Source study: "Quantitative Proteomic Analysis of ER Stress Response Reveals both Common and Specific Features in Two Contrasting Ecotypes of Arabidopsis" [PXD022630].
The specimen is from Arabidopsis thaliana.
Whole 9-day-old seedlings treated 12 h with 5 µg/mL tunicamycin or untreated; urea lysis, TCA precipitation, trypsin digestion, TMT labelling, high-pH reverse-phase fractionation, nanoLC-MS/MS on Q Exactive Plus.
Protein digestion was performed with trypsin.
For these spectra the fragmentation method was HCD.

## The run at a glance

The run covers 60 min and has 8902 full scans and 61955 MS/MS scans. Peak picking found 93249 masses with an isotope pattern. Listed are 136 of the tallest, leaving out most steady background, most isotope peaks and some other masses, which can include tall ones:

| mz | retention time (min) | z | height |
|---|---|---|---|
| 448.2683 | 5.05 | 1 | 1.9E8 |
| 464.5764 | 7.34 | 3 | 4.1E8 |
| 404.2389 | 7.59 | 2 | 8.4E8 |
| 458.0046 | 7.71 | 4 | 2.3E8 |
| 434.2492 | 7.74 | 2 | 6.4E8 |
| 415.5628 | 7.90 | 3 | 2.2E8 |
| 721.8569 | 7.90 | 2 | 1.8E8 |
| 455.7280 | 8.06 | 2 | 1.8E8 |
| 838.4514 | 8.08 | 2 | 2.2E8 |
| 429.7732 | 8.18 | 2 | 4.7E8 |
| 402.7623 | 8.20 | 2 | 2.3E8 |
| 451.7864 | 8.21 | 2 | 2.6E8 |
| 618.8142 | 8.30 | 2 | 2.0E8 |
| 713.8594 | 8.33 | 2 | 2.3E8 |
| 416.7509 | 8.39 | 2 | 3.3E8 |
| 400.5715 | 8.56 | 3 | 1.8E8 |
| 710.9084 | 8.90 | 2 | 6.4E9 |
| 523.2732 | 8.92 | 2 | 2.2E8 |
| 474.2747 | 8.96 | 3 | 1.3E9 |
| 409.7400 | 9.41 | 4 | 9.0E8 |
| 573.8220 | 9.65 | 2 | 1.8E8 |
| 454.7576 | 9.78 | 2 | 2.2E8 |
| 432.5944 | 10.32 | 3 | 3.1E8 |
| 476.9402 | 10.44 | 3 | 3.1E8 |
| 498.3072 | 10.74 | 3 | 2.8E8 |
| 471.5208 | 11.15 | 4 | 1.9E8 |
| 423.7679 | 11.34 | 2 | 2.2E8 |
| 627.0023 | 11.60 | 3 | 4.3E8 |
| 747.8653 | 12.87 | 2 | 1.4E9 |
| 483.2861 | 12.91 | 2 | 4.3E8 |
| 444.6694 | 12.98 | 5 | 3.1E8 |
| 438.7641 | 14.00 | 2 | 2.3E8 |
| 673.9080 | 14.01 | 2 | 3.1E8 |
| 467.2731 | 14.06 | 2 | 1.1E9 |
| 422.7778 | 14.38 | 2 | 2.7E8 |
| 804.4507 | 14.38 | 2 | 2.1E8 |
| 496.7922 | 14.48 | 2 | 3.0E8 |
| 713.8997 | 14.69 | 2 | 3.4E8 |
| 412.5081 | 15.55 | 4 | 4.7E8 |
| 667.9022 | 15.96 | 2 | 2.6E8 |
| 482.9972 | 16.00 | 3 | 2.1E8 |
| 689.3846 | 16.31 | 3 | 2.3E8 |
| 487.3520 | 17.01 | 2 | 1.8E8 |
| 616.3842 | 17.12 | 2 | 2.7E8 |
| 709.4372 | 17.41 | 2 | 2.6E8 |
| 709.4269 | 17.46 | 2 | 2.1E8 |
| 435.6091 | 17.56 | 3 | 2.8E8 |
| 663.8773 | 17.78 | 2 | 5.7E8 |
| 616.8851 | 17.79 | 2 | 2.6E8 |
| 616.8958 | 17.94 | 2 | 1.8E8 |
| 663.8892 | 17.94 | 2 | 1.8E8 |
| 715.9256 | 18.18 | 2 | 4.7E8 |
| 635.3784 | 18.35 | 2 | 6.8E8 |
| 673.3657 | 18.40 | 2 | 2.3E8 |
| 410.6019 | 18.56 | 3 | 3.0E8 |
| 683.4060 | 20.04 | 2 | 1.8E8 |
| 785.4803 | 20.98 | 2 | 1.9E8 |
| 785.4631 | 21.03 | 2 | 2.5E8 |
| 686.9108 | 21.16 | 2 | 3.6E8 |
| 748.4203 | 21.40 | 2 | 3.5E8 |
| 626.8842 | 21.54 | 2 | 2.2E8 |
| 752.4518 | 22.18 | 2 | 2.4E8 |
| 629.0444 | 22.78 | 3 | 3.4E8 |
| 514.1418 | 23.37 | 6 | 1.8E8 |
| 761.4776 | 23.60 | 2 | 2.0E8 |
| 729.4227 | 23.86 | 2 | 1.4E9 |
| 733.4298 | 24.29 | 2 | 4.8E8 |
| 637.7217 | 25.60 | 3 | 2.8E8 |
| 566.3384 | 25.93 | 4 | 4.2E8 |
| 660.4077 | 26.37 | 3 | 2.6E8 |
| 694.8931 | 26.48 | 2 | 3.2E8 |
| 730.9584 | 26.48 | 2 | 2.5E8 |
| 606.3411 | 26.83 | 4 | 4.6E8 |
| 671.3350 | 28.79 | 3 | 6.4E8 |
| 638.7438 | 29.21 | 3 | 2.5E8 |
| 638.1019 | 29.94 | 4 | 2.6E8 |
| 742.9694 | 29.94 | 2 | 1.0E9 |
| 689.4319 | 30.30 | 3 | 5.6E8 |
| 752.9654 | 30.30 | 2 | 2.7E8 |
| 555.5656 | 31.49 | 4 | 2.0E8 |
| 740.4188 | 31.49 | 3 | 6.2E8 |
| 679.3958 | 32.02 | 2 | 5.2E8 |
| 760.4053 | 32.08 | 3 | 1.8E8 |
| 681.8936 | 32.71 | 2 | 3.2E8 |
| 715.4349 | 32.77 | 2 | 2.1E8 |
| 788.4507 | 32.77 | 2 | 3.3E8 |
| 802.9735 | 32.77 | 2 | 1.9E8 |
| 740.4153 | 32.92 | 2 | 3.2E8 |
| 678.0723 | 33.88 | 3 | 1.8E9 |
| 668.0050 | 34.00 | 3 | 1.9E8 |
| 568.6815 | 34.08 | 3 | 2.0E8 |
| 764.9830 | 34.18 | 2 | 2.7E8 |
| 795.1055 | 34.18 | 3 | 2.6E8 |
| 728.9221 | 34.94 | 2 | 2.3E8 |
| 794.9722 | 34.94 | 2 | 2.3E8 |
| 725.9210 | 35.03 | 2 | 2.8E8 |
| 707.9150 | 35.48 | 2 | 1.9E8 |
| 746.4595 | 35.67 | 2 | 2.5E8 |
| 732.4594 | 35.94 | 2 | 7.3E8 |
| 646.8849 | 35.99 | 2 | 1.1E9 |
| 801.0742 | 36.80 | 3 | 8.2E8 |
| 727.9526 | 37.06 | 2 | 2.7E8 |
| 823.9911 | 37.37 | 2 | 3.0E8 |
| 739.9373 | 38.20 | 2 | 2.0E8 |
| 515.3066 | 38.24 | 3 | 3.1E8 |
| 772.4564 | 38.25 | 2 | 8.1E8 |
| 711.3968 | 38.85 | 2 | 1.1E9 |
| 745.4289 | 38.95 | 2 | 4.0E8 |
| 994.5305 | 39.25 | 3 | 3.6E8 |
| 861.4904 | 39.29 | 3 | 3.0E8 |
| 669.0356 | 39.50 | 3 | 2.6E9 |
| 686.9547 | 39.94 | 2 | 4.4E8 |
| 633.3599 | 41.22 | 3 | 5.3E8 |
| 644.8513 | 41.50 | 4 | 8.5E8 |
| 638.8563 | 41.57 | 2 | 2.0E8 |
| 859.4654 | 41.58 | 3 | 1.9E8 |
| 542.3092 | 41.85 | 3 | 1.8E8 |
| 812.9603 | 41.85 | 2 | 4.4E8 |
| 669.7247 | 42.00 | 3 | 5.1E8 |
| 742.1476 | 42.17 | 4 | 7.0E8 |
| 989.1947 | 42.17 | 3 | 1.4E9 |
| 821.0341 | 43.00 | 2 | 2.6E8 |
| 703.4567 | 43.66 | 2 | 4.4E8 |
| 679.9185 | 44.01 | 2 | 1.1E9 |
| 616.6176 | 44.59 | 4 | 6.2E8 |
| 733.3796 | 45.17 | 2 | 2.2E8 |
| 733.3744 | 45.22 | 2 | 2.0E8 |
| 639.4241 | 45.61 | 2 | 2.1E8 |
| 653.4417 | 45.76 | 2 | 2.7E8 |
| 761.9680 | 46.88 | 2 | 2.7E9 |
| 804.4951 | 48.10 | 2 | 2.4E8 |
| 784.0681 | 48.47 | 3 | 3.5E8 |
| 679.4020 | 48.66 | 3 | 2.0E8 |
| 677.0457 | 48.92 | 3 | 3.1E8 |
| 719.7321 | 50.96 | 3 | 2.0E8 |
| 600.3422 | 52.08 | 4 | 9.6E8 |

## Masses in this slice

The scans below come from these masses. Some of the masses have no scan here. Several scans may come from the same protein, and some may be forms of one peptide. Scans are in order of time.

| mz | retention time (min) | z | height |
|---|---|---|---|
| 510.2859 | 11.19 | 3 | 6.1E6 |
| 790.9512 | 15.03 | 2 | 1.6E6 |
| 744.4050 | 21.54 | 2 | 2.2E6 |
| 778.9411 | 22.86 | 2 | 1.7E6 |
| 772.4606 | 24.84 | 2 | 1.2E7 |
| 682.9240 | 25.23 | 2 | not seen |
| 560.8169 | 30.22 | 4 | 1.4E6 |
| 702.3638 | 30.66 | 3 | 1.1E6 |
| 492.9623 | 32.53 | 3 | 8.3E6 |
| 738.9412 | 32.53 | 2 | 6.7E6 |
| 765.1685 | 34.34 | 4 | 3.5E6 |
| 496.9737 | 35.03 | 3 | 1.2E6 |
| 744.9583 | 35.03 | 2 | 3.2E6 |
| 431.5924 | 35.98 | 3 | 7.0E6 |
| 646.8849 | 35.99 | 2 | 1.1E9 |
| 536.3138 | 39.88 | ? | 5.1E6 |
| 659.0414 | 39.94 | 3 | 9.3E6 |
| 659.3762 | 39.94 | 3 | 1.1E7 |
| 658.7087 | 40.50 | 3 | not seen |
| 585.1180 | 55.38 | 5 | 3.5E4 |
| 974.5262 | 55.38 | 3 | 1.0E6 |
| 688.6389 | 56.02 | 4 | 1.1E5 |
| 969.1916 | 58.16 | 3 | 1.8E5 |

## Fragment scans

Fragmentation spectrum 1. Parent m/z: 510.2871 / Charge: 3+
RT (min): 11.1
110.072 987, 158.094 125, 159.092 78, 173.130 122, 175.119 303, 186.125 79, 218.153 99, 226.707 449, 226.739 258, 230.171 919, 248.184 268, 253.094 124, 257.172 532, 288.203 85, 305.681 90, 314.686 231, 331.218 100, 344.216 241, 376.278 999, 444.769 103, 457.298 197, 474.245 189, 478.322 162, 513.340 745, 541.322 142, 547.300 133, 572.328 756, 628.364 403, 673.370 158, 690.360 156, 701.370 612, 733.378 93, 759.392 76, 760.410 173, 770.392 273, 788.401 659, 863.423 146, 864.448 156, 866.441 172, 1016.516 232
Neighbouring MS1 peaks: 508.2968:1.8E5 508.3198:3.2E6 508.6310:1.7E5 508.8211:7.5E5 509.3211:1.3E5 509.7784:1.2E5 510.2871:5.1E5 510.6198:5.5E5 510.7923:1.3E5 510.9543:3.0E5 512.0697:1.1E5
Fragment annotation:
Imm-H: 110.072
cleaved tag: 230.171
int(DH): 253.094
y2(2+): 257.172
y3-18(2+): 305.681
y3(2+): 314.686
b1: 344.216
y1: 376.278
b2: 457.298
y2: 513.340
b3: 572.328
y3: 628.364
a4: 673.370
b4: 701.370
a5: 760.410
b5-18: 770.392
b5: 788.401
b7: 1016.516
Candidate sequences: {"[TMT6plex]-NLDESIDHK[TMT6plex]": "firm, 99%"}
From: Polyadenylate-binding protein 2 (PAB2, P42731)

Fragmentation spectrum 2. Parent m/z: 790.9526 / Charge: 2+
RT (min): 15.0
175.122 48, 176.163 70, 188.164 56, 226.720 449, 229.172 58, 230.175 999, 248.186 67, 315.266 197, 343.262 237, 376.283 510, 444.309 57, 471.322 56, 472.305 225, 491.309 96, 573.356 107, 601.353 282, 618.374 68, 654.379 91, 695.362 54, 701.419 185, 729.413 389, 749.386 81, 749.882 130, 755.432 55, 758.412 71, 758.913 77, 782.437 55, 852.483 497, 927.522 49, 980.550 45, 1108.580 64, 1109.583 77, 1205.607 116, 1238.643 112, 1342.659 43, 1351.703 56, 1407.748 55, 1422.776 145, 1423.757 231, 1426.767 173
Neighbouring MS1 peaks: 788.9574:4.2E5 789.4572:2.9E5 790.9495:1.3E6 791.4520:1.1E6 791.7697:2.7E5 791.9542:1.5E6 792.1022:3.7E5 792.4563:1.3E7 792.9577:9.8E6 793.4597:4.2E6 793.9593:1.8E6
Fragment annotation:
cleaved tag: 230.175
a1: 315.266
b1: 343.262
y1: 376.283
a2: 444.309
b2: 472.305
y2: 491.309
a3: 573.356
b3: 601.353
y3: 654.379
a4: 701.419
b4: 729.413
y4: 755.432
p-17(2+): 782.437
y5: 852.483
b6: 927.522
y6: 980.550
y7: 1109.583
b8: 1205.607
y8: 1238.643
Candidate sequences: {"[TMT6plex]-LQ[Deamidated]EQPTYDK[TMT6plex]": "good, 90%"}
From: Translationally-controlled tumor protein 1 (TCTP1, P31265)

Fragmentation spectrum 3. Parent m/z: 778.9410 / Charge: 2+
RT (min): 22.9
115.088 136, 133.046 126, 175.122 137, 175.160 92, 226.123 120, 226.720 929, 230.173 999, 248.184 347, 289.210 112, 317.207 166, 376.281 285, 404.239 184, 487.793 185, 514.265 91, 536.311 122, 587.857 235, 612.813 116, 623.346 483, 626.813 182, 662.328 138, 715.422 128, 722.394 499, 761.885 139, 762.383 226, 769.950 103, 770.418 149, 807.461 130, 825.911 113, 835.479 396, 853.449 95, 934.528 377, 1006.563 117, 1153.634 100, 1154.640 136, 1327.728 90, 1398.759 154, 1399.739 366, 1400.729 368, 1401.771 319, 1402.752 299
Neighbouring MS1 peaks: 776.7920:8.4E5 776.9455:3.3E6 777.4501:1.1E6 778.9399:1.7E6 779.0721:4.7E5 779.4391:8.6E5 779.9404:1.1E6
Fragment annotation:
Imm-C(cam): 133.046
cleaved tag: 230.173
a1: 289.210
b1: 317.207
y1: 376.281
b2: 404.239
y2: 536.311
y3: 623.346
p-17(2+): 770.418
b7: 934.528
y7: 1006.563
y8: 1153.634
y8 isotope: 1154.640
Candidate sequences: {"[TMT6plex]-SSFGNIVSC[Carbamidomethyl]K[TMT6plex]": "firm, 99%"}
From: Polyadenylate-binding protein 2 (PAB2, P42731)

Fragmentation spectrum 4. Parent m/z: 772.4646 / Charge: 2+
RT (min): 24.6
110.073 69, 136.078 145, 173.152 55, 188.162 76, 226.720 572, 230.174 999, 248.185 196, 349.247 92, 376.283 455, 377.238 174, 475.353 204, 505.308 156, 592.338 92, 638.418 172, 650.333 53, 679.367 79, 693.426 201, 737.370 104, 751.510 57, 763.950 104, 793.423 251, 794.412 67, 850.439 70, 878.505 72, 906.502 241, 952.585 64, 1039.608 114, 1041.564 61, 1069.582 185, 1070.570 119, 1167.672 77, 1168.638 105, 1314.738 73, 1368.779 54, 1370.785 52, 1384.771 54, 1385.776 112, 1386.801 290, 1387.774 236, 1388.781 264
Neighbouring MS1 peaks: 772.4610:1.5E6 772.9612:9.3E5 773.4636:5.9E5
Fragment annotation:
Imm-Y: 136.078
cleaved tag: 230.174
a1: 349.247
y1: 376.283
b1: 377.238
y2: 475.353
b2: 505.308
b3: 592.338
y3: 638.418
b4: 679.367
y4: 751.510
p-17(2+): 763.950
b5: 793.423
a6: 878.505
b6: 906.502
y6: 952.585
y7: 1039.608
a7: 1041.564
b7: 1069.582
b7 isotope: 1070.570
y8: 1167.672
b8: 1168.638
Candidate sequences: {"[TMT6plex]-FQSSNLYVK[TMT6plex]": "firm, 99%"}
From: Polyadenylate-binding protein 2 (PAB2, P42731)

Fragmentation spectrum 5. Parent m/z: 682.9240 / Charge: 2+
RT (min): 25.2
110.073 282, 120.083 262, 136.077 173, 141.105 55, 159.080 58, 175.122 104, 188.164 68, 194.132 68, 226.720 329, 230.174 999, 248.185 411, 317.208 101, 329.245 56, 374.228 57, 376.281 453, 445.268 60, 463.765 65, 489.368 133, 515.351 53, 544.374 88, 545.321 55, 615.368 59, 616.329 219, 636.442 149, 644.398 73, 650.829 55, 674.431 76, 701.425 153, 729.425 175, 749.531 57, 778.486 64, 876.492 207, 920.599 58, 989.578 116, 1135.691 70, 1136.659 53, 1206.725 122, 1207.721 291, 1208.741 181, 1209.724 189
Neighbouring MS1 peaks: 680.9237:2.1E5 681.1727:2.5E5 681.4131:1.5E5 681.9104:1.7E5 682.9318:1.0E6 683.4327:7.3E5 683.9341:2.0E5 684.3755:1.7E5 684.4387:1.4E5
Fragment annotation:
Imm-F: 120.083
cleaved tag: 230.174
b1: 317.208
b2: 374.228
y1: 376.281
b3: 445.268
y2: 489.368
b5: 616.329
y3: 636.442
a6: 701.425
b6: 729.425
y4: 749.531
b7: 876.492
y6: 920.599
b8: 989.578
Candidate sequences: {"[TMT6plex]-SGAGNIFIK[TMT6plex]": "firm, 99%"}
From: Polyadenylate-binding protein 2 (PAB2, P42731)

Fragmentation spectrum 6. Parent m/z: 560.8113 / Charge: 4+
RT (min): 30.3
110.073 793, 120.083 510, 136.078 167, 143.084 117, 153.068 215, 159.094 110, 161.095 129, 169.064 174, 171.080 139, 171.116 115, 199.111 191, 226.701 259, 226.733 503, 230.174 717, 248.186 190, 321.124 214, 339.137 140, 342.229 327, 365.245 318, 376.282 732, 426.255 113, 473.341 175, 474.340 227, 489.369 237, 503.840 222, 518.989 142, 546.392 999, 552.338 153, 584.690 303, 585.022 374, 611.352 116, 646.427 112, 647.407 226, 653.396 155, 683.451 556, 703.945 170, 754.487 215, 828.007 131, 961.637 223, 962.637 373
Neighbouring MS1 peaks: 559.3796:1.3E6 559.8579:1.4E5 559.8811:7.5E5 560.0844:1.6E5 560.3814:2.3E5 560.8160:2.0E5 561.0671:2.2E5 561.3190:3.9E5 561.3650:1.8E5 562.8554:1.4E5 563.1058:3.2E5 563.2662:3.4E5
Fragment annotation:
Imm-H: 110.073
Imm-F: 120.083
Imm-Y: 136.078
int(GL): 171.116
int(PT): 199.111
cleaved tag: 230.174
y4(2+): 342.229
y1: 376.282
y2: 489.369
y3: 546.392
y4: 683.451
y5: 754.487
Candidate sequences: {"[TMT6plex]-EGSTNPTFLYFAHGLK[TMT6plex]": "fair, 80%"}
From: Translationally-controlled tumor protein 1 (TCTP1, P31265), if the peptide is right

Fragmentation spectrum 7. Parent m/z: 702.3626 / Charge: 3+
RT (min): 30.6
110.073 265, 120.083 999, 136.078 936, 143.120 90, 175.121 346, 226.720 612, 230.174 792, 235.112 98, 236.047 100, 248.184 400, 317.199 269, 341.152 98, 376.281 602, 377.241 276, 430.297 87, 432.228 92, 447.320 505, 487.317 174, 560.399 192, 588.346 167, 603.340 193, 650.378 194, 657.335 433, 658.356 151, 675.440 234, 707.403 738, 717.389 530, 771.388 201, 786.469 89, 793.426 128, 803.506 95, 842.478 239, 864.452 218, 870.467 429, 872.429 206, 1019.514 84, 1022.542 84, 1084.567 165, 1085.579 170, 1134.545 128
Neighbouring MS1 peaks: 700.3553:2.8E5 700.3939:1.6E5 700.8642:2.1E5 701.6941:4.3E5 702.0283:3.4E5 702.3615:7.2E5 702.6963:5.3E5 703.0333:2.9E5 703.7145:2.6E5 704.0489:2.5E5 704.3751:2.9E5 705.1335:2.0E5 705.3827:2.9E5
Fragment annotation:
Imm-F: 120.083
Imm-Y: 136.078
y1: 175.121
cleaved tag: 230.174
b1: 317.199
int(PQD): 341.152
b2: 430.297
y4: 432.228
b3: 487.317
b4: 650.378
y6: 657.335
b5: 707.403
y7: 771.388
a6: 842.478
b6: 870.467
y8: 872.429
y9: 1019.514
b8: 1084.567
b8 isotope: 1085.579
y10: 1134.545
Candidate sequences: {"[TMT6plex]-SLGYGYVN[Deamidated]FTNPQDAAR with an M+2 precursor": "good, 90%"}
From: Polyadenylate-binding protein 2 (PAB2, P42731)

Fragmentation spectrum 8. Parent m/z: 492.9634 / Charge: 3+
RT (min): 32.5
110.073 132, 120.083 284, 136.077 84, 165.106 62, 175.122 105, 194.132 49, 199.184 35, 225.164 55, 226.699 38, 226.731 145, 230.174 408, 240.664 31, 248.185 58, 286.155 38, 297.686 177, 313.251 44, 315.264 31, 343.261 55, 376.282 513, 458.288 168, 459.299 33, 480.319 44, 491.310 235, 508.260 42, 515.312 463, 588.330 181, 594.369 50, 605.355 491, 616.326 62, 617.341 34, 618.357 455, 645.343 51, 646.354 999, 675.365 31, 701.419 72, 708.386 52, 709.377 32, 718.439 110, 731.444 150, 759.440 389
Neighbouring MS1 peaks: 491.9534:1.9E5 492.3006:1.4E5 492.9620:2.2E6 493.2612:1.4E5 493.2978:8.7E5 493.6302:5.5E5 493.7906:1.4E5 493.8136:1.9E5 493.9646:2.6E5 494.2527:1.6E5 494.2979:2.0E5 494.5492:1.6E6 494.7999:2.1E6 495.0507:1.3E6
Fragment annotation:
cleaved tag: 230.174
a1: 315.264
b1: 343.261
y1: 376.282
b2: 458.288
b2 isotope: 459.299
y2: 491.310
b3: 515.312
y3-17: 588.330
y3: 605.355
a4: 618.357
b4: 646.354
y4-17: 701.419
y4: 718.439
a5: 731.444
b5: 759.440
Candidate sequences: {"[TMT6plex]-LN[Deamidated]GMLLNDK[TMT6plex]": "firm, 99%"}
From: Polyadenylate-binding protein 2 (PAB2, P42731) (or a close relative)

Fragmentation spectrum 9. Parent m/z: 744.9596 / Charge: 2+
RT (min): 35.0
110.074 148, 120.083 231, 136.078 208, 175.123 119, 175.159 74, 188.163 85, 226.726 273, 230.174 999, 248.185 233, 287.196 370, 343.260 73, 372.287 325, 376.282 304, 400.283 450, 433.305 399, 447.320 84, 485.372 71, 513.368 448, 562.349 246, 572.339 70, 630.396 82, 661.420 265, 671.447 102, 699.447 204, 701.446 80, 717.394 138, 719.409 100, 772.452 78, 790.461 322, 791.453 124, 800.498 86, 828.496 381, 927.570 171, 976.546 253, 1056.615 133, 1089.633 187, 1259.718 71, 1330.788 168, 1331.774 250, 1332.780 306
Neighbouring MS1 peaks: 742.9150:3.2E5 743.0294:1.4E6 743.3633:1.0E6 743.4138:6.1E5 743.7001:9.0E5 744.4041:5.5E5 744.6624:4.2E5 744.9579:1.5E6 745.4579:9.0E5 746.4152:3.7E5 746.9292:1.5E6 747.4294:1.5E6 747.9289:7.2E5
Fragment annotation:
cleaved tag: 230.174
b1: 287.196
a2: 372.287
y1: 376.282
b2: 400.283
y2: 433.305
a3: 485.372
b3: 513.368
y3: 562.349
y4: 661.420
a4: 671.447
b4: 699.447
y5-18: 772.452
y5: 790.461
y5 isotope: 791.453
a5: 800.498
b5: 828.496
b6: 927.570
y6: 976.546
b7: 1056.615
y7: 1089.633
Candidate sequences: {"[TMT6plex]-GILWEVEGK[TMT6plex]": "firm, 99%"}
From: Translationally-controlled tumor protein 1 (TCTP1, P31265)

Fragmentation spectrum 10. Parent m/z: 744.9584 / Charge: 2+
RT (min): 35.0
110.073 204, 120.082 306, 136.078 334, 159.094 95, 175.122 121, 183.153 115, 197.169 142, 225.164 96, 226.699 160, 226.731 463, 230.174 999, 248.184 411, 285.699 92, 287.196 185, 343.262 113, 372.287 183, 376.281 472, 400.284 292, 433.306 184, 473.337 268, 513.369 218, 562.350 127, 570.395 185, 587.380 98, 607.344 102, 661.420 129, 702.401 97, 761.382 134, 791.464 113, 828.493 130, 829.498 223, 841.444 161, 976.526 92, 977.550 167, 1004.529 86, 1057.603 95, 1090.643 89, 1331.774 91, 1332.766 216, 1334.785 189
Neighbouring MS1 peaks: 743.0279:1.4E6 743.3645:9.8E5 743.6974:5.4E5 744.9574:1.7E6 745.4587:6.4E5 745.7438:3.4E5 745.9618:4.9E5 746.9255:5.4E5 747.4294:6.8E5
The same precursor as scan 9 and at about the same time. Recurring here: scan 9's b1, b2, b3, b5, y1, y2, y3 and y4.
Fragment annotation:
Imm-W: 159.094
cleaved tag: 230.174
b1: 287.196
a2: 372.287
y1: 376.281
b2: 400.284
y2: 433.306
b3: 513.369
y3: 562.350
y4: 661.420
b5: 828.493
Candidate sequences: {"[TMT6plex]-GILWEVEGK[TMT6plex]": "firm, 99%"}
From: Translationally-controlled tumor protein 1 (TCTP1, P31265)

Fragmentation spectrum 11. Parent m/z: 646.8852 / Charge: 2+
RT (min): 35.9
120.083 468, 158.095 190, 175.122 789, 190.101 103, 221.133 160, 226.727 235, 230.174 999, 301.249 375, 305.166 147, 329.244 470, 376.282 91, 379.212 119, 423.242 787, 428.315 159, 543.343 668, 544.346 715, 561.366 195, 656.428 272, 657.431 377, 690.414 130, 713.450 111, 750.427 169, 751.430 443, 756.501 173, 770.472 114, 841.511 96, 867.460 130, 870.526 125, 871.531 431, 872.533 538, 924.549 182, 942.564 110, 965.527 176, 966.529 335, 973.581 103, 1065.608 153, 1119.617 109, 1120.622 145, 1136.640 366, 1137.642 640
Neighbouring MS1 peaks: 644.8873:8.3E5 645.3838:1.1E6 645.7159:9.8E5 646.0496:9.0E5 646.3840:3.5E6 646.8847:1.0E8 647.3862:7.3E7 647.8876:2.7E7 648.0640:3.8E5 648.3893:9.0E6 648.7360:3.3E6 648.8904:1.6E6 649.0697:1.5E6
Fragment annotation:
Imm-F: 120.083
y1-17: 158.095
y1: 175.122
cleaved tag: 230.174
a1: 301.249
y2-17: 305.166
b1: 329.244
y3: 423.242
b2: 428.315
b3: 543.343
b4: 656.428
y6: 750.427
b6: 870.526
Candidate sequences: {"[TMT6plex]-VVDIVDTFR": "firm, 99%"}
From: Translationally-controlled tumor protein 1 (TCTP1, P31265)

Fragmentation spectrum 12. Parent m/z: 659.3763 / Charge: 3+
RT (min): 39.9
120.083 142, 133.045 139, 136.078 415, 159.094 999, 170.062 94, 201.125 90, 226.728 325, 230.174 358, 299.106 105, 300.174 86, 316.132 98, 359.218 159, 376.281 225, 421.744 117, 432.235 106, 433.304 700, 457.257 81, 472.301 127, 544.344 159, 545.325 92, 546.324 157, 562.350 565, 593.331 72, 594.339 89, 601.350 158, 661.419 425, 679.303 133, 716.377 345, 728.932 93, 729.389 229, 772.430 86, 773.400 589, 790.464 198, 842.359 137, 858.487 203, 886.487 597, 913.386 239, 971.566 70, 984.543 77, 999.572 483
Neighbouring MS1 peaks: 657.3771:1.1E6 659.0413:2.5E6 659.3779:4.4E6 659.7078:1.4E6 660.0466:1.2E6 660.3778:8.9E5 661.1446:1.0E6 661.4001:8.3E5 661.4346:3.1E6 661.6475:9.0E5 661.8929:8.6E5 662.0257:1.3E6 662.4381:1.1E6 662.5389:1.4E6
Fragment annotation:
Imm-W: 159.094
cleaved tag: 230.174
int(LW): 300.174
int(WE): 316.132
b1: 359.218
y1: 376.281
y2: 433.304
b2: 472.301
y3-18: 544.344
y7(2+): 545.325
y3: 562.350
b3: 601.350
y4: 661.419
b4: 716.377
b5: 773.400
y5: 790.464
a6: 858.487
b6: 886.487
a7: 971.566
b7: 999.572
Candidate sequences: {"[TMT6plex]-EIEN[Deamidated]GILWEVEGK[TMT6plex] with an M+1 precursor": "good, 90%"}
From: Translationally-controlled tumor protein 1 (TCTP1, P31265)

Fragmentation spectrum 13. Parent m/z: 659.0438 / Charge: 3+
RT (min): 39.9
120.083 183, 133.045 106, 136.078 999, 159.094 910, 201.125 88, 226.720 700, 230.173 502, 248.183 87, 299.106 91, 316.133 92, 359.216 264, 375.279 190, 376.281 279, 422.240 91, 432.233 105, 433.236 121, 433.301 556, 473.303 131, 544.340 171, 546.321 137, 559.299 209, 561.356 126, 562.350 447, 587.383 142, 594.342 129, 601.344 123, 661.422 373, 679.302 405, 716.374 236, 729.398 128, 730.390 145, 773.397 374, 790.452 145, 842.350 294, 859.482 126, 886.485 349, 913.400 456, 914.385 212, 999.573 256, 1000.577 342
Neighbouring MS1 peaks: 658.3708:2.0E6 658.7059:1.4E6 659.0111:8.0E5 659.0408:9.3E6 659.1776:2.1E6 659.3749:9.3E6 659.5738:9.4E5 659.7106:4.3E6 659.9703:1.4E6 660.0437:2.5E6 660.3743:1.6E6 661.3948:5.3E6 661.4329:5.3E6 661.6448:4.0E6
Compared with scan 9, the neutral mass is about 486.20 Da heavier. Recurring here: that scan's y1, y2, y3, y4 and y5. Shifted by that mass: scan 9's b1 to 773.397 (b5 here), b2 to 886.485 (b6 here), b3 to 999.573 (b7 here).
Fragment annotation:
Imm-W: 159.094
cleaved tag: 230.173
int(WE): 316.133
b1: 359.216
y1: 376.281
y2: 433.301
y3-18: 544.340
y3: 562.350
b3: 601.344
y4: 661.422
b4: 716.374
b5: 773.397
y5: 790.452
b6: 886.485
b7: 999.573
Candidate sequences: {"[TMT6plex]-EIEN[Deamidated]GILWEVEGK[TMT6plex]": "firm, 98%"}
From: Translationally-controlled tumor protein 1 (TCTP1, P31265)

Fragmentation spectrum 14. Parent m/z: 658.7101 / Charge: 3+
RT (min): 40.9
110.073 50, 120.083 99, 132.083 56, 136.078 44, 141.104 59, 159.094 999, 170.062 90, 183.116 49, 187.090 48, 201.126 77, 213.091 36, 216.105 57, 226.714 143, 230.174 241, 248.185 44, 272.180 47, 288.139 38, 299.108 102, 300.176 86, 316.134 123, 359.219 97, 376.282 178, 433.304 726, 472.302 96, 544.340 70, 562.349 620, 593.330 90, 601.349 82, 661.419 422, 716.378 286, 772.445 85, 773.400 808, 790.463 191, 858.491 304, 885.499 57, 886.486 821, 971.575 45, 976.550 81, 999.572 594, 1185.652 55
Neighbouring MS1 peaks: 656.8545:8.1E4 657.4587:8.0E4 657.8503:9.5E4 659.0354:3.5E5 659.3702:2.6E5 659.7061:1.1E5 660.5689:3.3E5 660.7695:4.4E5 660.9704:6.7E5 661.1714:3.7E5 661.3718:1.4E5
Against scan 13, this peptide measures about 1.00 Da lighter. Shared peaks include that scan's b1, b3, y1, y2, y3, y4 and y5. Moved by the same mass: scan 13's b6 to 885.499.
Fragment annotation:
Imm-W: 159.094
cleaved tag: 230.174
int(LW-28): 272.180
int(WE-28): 288.139
int(LW): 300.176
int(WE): 316.134
b1: 359.219
y1: 376.282
y2: 433.304
b2: 472.302
y3-18: 544.340
y3: 562.349
b3: 601.349
y4: 661.419
y5-18: 772.445
y5: 790.463
b6: 885.499
y6: 976.550
Candidate sequences: {"[TMT6plex]-EIENGILWEVEGK[TMT6plex]": "firm, 99%"}
From: Translationally-controlled tumor protein 1 (TCTP1, P31265)

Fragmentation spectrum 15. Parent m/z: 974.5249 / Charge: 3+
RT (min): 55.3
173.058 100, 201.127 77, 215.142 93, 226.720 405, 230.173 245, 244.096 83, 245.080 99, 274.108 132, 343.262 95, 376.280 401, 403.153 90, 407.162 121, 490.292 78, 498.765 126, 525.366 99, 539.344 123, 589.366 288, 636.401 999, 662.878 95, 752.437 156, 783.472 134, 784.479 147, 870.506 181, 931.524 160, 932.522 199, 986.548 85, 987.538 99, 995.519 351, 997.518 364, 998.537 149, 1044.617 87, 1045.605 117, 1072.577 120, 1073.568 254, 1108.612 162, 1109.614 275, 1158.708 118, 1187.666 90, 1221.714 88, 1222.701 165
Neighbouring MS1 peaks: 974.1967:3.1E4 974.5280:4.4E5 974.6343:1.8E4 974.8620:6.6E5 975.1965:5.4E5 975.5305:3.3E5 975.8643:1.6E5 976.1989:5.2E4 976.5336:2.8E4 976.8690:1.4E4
Fragment annotation:
int(GD): 173.058
int(LS): 201.127
int(LT): 215.142
cleaved tag: 230.173
int(QD): 244.096
int(DE): 245.080
int(TGD): 274.108
y1: 376.280
int(TGDE): 403.153
int(YQD): 407.162
b2: 490.292
b3-64: 525.366
y2: 539.344
b3: 589.366
y3: 636.401
b4: 752.437
y4: 783.472
y5: 870.506
b6-64: 931.524
b6: 995.519
b7-64: 1044.617
y7: 1072.577
b7: 1108.612
b8: 1221.714
Candidate sequences: {"[TMT6plex]-M[Oxidation]LVYQDLLTGDELLSDSFPYK[TMT6plex]": "good, 95%", "[TMT6plex]-M[Oxidation]LVYQDILTGDELLSDSFPYK[TMT6plex]": "speculative, 5%"}
The sequence fits with Ile and with Leu.
From: Translationally-controlled tumor protein 1 (TCTP1, P31265) (or a close relative)

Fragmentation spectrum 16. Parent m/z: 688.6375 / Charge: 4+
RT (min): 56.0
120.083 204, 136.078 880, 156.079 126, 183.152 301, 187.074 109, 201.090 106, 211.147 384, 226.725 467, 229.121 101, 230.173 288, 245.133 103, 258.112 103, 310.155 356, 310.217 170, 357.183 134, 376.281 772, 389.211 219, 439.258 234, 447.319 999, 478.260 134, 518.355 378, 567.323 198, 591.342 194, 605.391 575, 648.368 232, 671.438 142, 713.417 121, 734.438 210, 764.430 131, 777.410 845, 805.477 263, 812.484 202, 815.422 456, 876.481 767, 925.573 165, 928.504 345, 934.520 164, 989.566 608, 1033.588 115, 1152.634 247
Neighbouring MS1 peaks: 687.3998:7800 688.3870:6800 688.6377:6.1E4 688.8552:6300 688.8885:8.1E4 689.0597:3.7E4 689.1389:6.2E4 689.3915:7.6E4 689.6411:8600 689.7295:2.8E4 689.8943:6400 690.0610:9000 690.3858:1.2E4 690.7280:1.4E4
Fragment annotation:
Imm-Y: 136.078
int(PL-28): 183.152
int(GE): 187.074
int(EA): 201.090
int(PL): 211.147
int(EV): 229.121
cleaved tag: 230.173
int(EQ): 258.112
int(PLV): 310.217
int(VEQ): 357.183
y1: 376.281
int(PLVE): 439.258
y2: 447.319
b2: 478.260
y3: 518.355
int(PLVEQ): 567.323
b3: 591.342
y4: 605.391
b4: 648.368
b5-64: 713.417
y5: 734.438
b5: 777.410
y6: 805.477
b6-64: 812.484
b6: 876.481
b7-64: 925.573
y7: 934.520
b7: 989.566
y8: 1033.588
b8: 1152.634
Candidate sequences: {"[TMT6plex]-TM[Oxidation]LGEVLYPLVEQVEAESAAK[TMT6plex]": "firm, 99%"}
From: Polyadenylate-binding protein 2 (PAB2, P42731)

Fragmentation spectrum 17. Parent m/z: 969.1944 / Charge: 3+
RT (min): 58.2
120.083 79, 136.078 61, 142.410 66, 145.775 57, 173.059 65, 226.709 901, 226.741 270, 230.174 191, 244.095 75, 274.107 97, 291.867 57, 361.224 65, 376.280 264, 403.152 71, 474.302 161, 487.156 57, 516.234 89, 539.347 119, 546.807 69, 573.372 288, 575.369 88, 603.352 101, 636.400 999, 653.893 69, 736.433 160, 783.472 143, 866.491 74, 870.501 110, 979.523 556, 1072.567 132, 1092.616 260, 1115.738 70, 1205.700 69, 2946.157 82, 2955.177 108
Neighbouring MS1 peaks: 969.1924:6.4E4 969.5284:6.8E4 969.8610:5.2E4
Against scan 15, the neutral mass is about 15.99 Da lighter. Shared peaks include that scan's y1, y2, y3, y4, y5 and y7. Shifted by that mass: scan 15's b2 to 474.302, b3 to 573.372, b4 to 736.433, b6 to 979.523, b7 to 1092.616.
Fragment annotation:
Imm-F: 120.083
Imm-Y: 136.078
int(GD): 173.059
cleaved tag: 230.174
int(QD): 244.095
int(TGD): 274.107
y1: 376.280
int(TGDE): 403.152
b2: 474.302
y2: 539.347
b3: 573.372
y3: 636.400
b4: 736.433
y4: 783.472
y5: 870.501
b6: 979.523
y7: 1072.567
b7: 1092.616
b8: 1205.700
Candidate sequences: {"[TMT6plex]-MLVYQDLLTGDELLSDSFPYK[TMT6plex]": "good, 95%", "[TMT6plex]-MLVYQDILTGDELLSDSFPYK[TMT6plex]": "speculative, 5%"}
The sequence fits with Ile and with Leu.
From: Translationally-controlled tumor protein 1 (TCTP1, P31265) (or a close relative)

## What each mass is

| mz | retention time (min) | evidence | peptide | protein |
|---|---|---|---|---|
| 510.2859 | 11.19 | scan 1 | [TMT6plex]-NLDESIDHK[TMT6plex] | PAB2 |
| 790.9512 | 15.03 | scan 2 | [TMT6plex]-LQ[Deamidated]EQPTYDK[TMT6plex] | TCTP1 |
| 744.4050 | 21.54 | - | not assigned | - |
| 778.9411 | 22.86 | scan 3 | [TMT6plex]-SSFGNIVSC[Carbamidomethyl]K[TMT6plex] | PAB2 |
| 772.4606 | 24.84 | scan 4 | [TMT6plex]-FQSSNLYVK[TMT6plex] | PAB2 |
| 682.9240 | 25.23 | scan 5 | [TMT6plex]-SGAGNIFIK[TMT6plex] | PAB2 |
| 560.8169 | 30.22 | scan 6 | [TMT6plex]-EGSTNPTFLYFAHGLK[TMT6plex] (uncertain) | TCTP1, if the peptide is right |
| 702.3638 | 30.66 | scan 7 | [TMT6plex]-SLGYGYVN[Deamidated]FTNPQDAAR with an M+2 precursor | PAB2 |
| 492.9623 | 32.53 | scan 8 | [TMT6plex]-LN[Deamidated]GMLLNDK[TMT6plex] | PAB2 (or a close relative) |
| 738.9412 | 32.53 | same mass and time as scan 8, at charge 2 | [TMT6plex]-LN[Deamidated]GMLLNDK[TMT6plex] | PAB2 (or a close relative) |
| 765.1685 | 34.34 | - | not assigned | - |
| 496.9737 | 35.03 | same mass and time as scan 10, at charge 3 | [TMT6plex]-GILWEVEGK[TMT6plex] | TCTP1 |
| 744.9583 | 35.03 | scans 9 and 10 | [TMT6plex]-GILWEVEGK[TMT6plex] | TCTP1 |
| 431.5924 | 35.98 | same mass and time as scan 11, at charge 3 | [TMT6plex]-VVDIVDTFR | TCTP1 |
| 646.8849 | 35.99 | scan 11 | [TMT6plex]-VVDIVDTFR | TCTP1 |
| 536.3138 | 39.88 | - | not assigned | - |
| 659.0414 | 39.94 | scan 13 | [TMT6plex]-EIEN[Deamidated]GILWEVEGK[TMT6plex] | TCTP1 |
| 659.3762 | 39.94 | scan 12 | [TMT6plex]-EIEN[Deamidated]GILWEVEGK[TMT6plex] with an M+1 precursor | TCTP1 |
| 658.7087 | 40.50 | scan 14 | [TMT6plex]-EIENGILWEVEGK[TMT6plex] | TCTP1 |
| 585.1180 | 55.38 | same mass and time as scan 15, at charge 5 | [TMT6plex]-M[Oxidation]LVYQDLLTGDELLSDSFPYK[TMT6plex] | TCTP1 (or a close relative) |
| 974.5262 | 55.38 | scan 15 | [TMT6plex]-M[Oxidation]LVYQDLLTGDELLSDSFPYK[TMT6plex] | TCTP1 (or a close relative) |
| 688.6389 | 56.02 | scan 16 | [TMT6plex]-TM[Oxidation]LGEVLYPLVEQVEAESAAK[TMT6plex] | PAB2 |
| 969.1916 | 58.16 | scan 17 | [TMT6plex]-MLVYQDLLTGDELLSDSFPYK[TMT6plex] | TCTP1 (or a close relative) |

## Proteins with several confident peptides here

- Scans 1, 3, 4, 5, 7, 8 and 16: 7 peptides of Polyadenylate-binding protein 2 (PAB2, P42731). These scans cover residues 76-92, 121-138, 145-154, 184-192, 315-323 and 557-577 of its 629 residues. 1 of the peptides could also come from a close relative.
- Scans 2, 9, 10, 11, 12, 13, 14, 15 and 17: 5 peptides of Translationally-controlled tumor protein 1 (TCTP1, P31265). These scans cover residues 1-34 and 67-84 of its 168 residues. 1 of the peptides could also come from a close relative. Scan 6 may belong here too.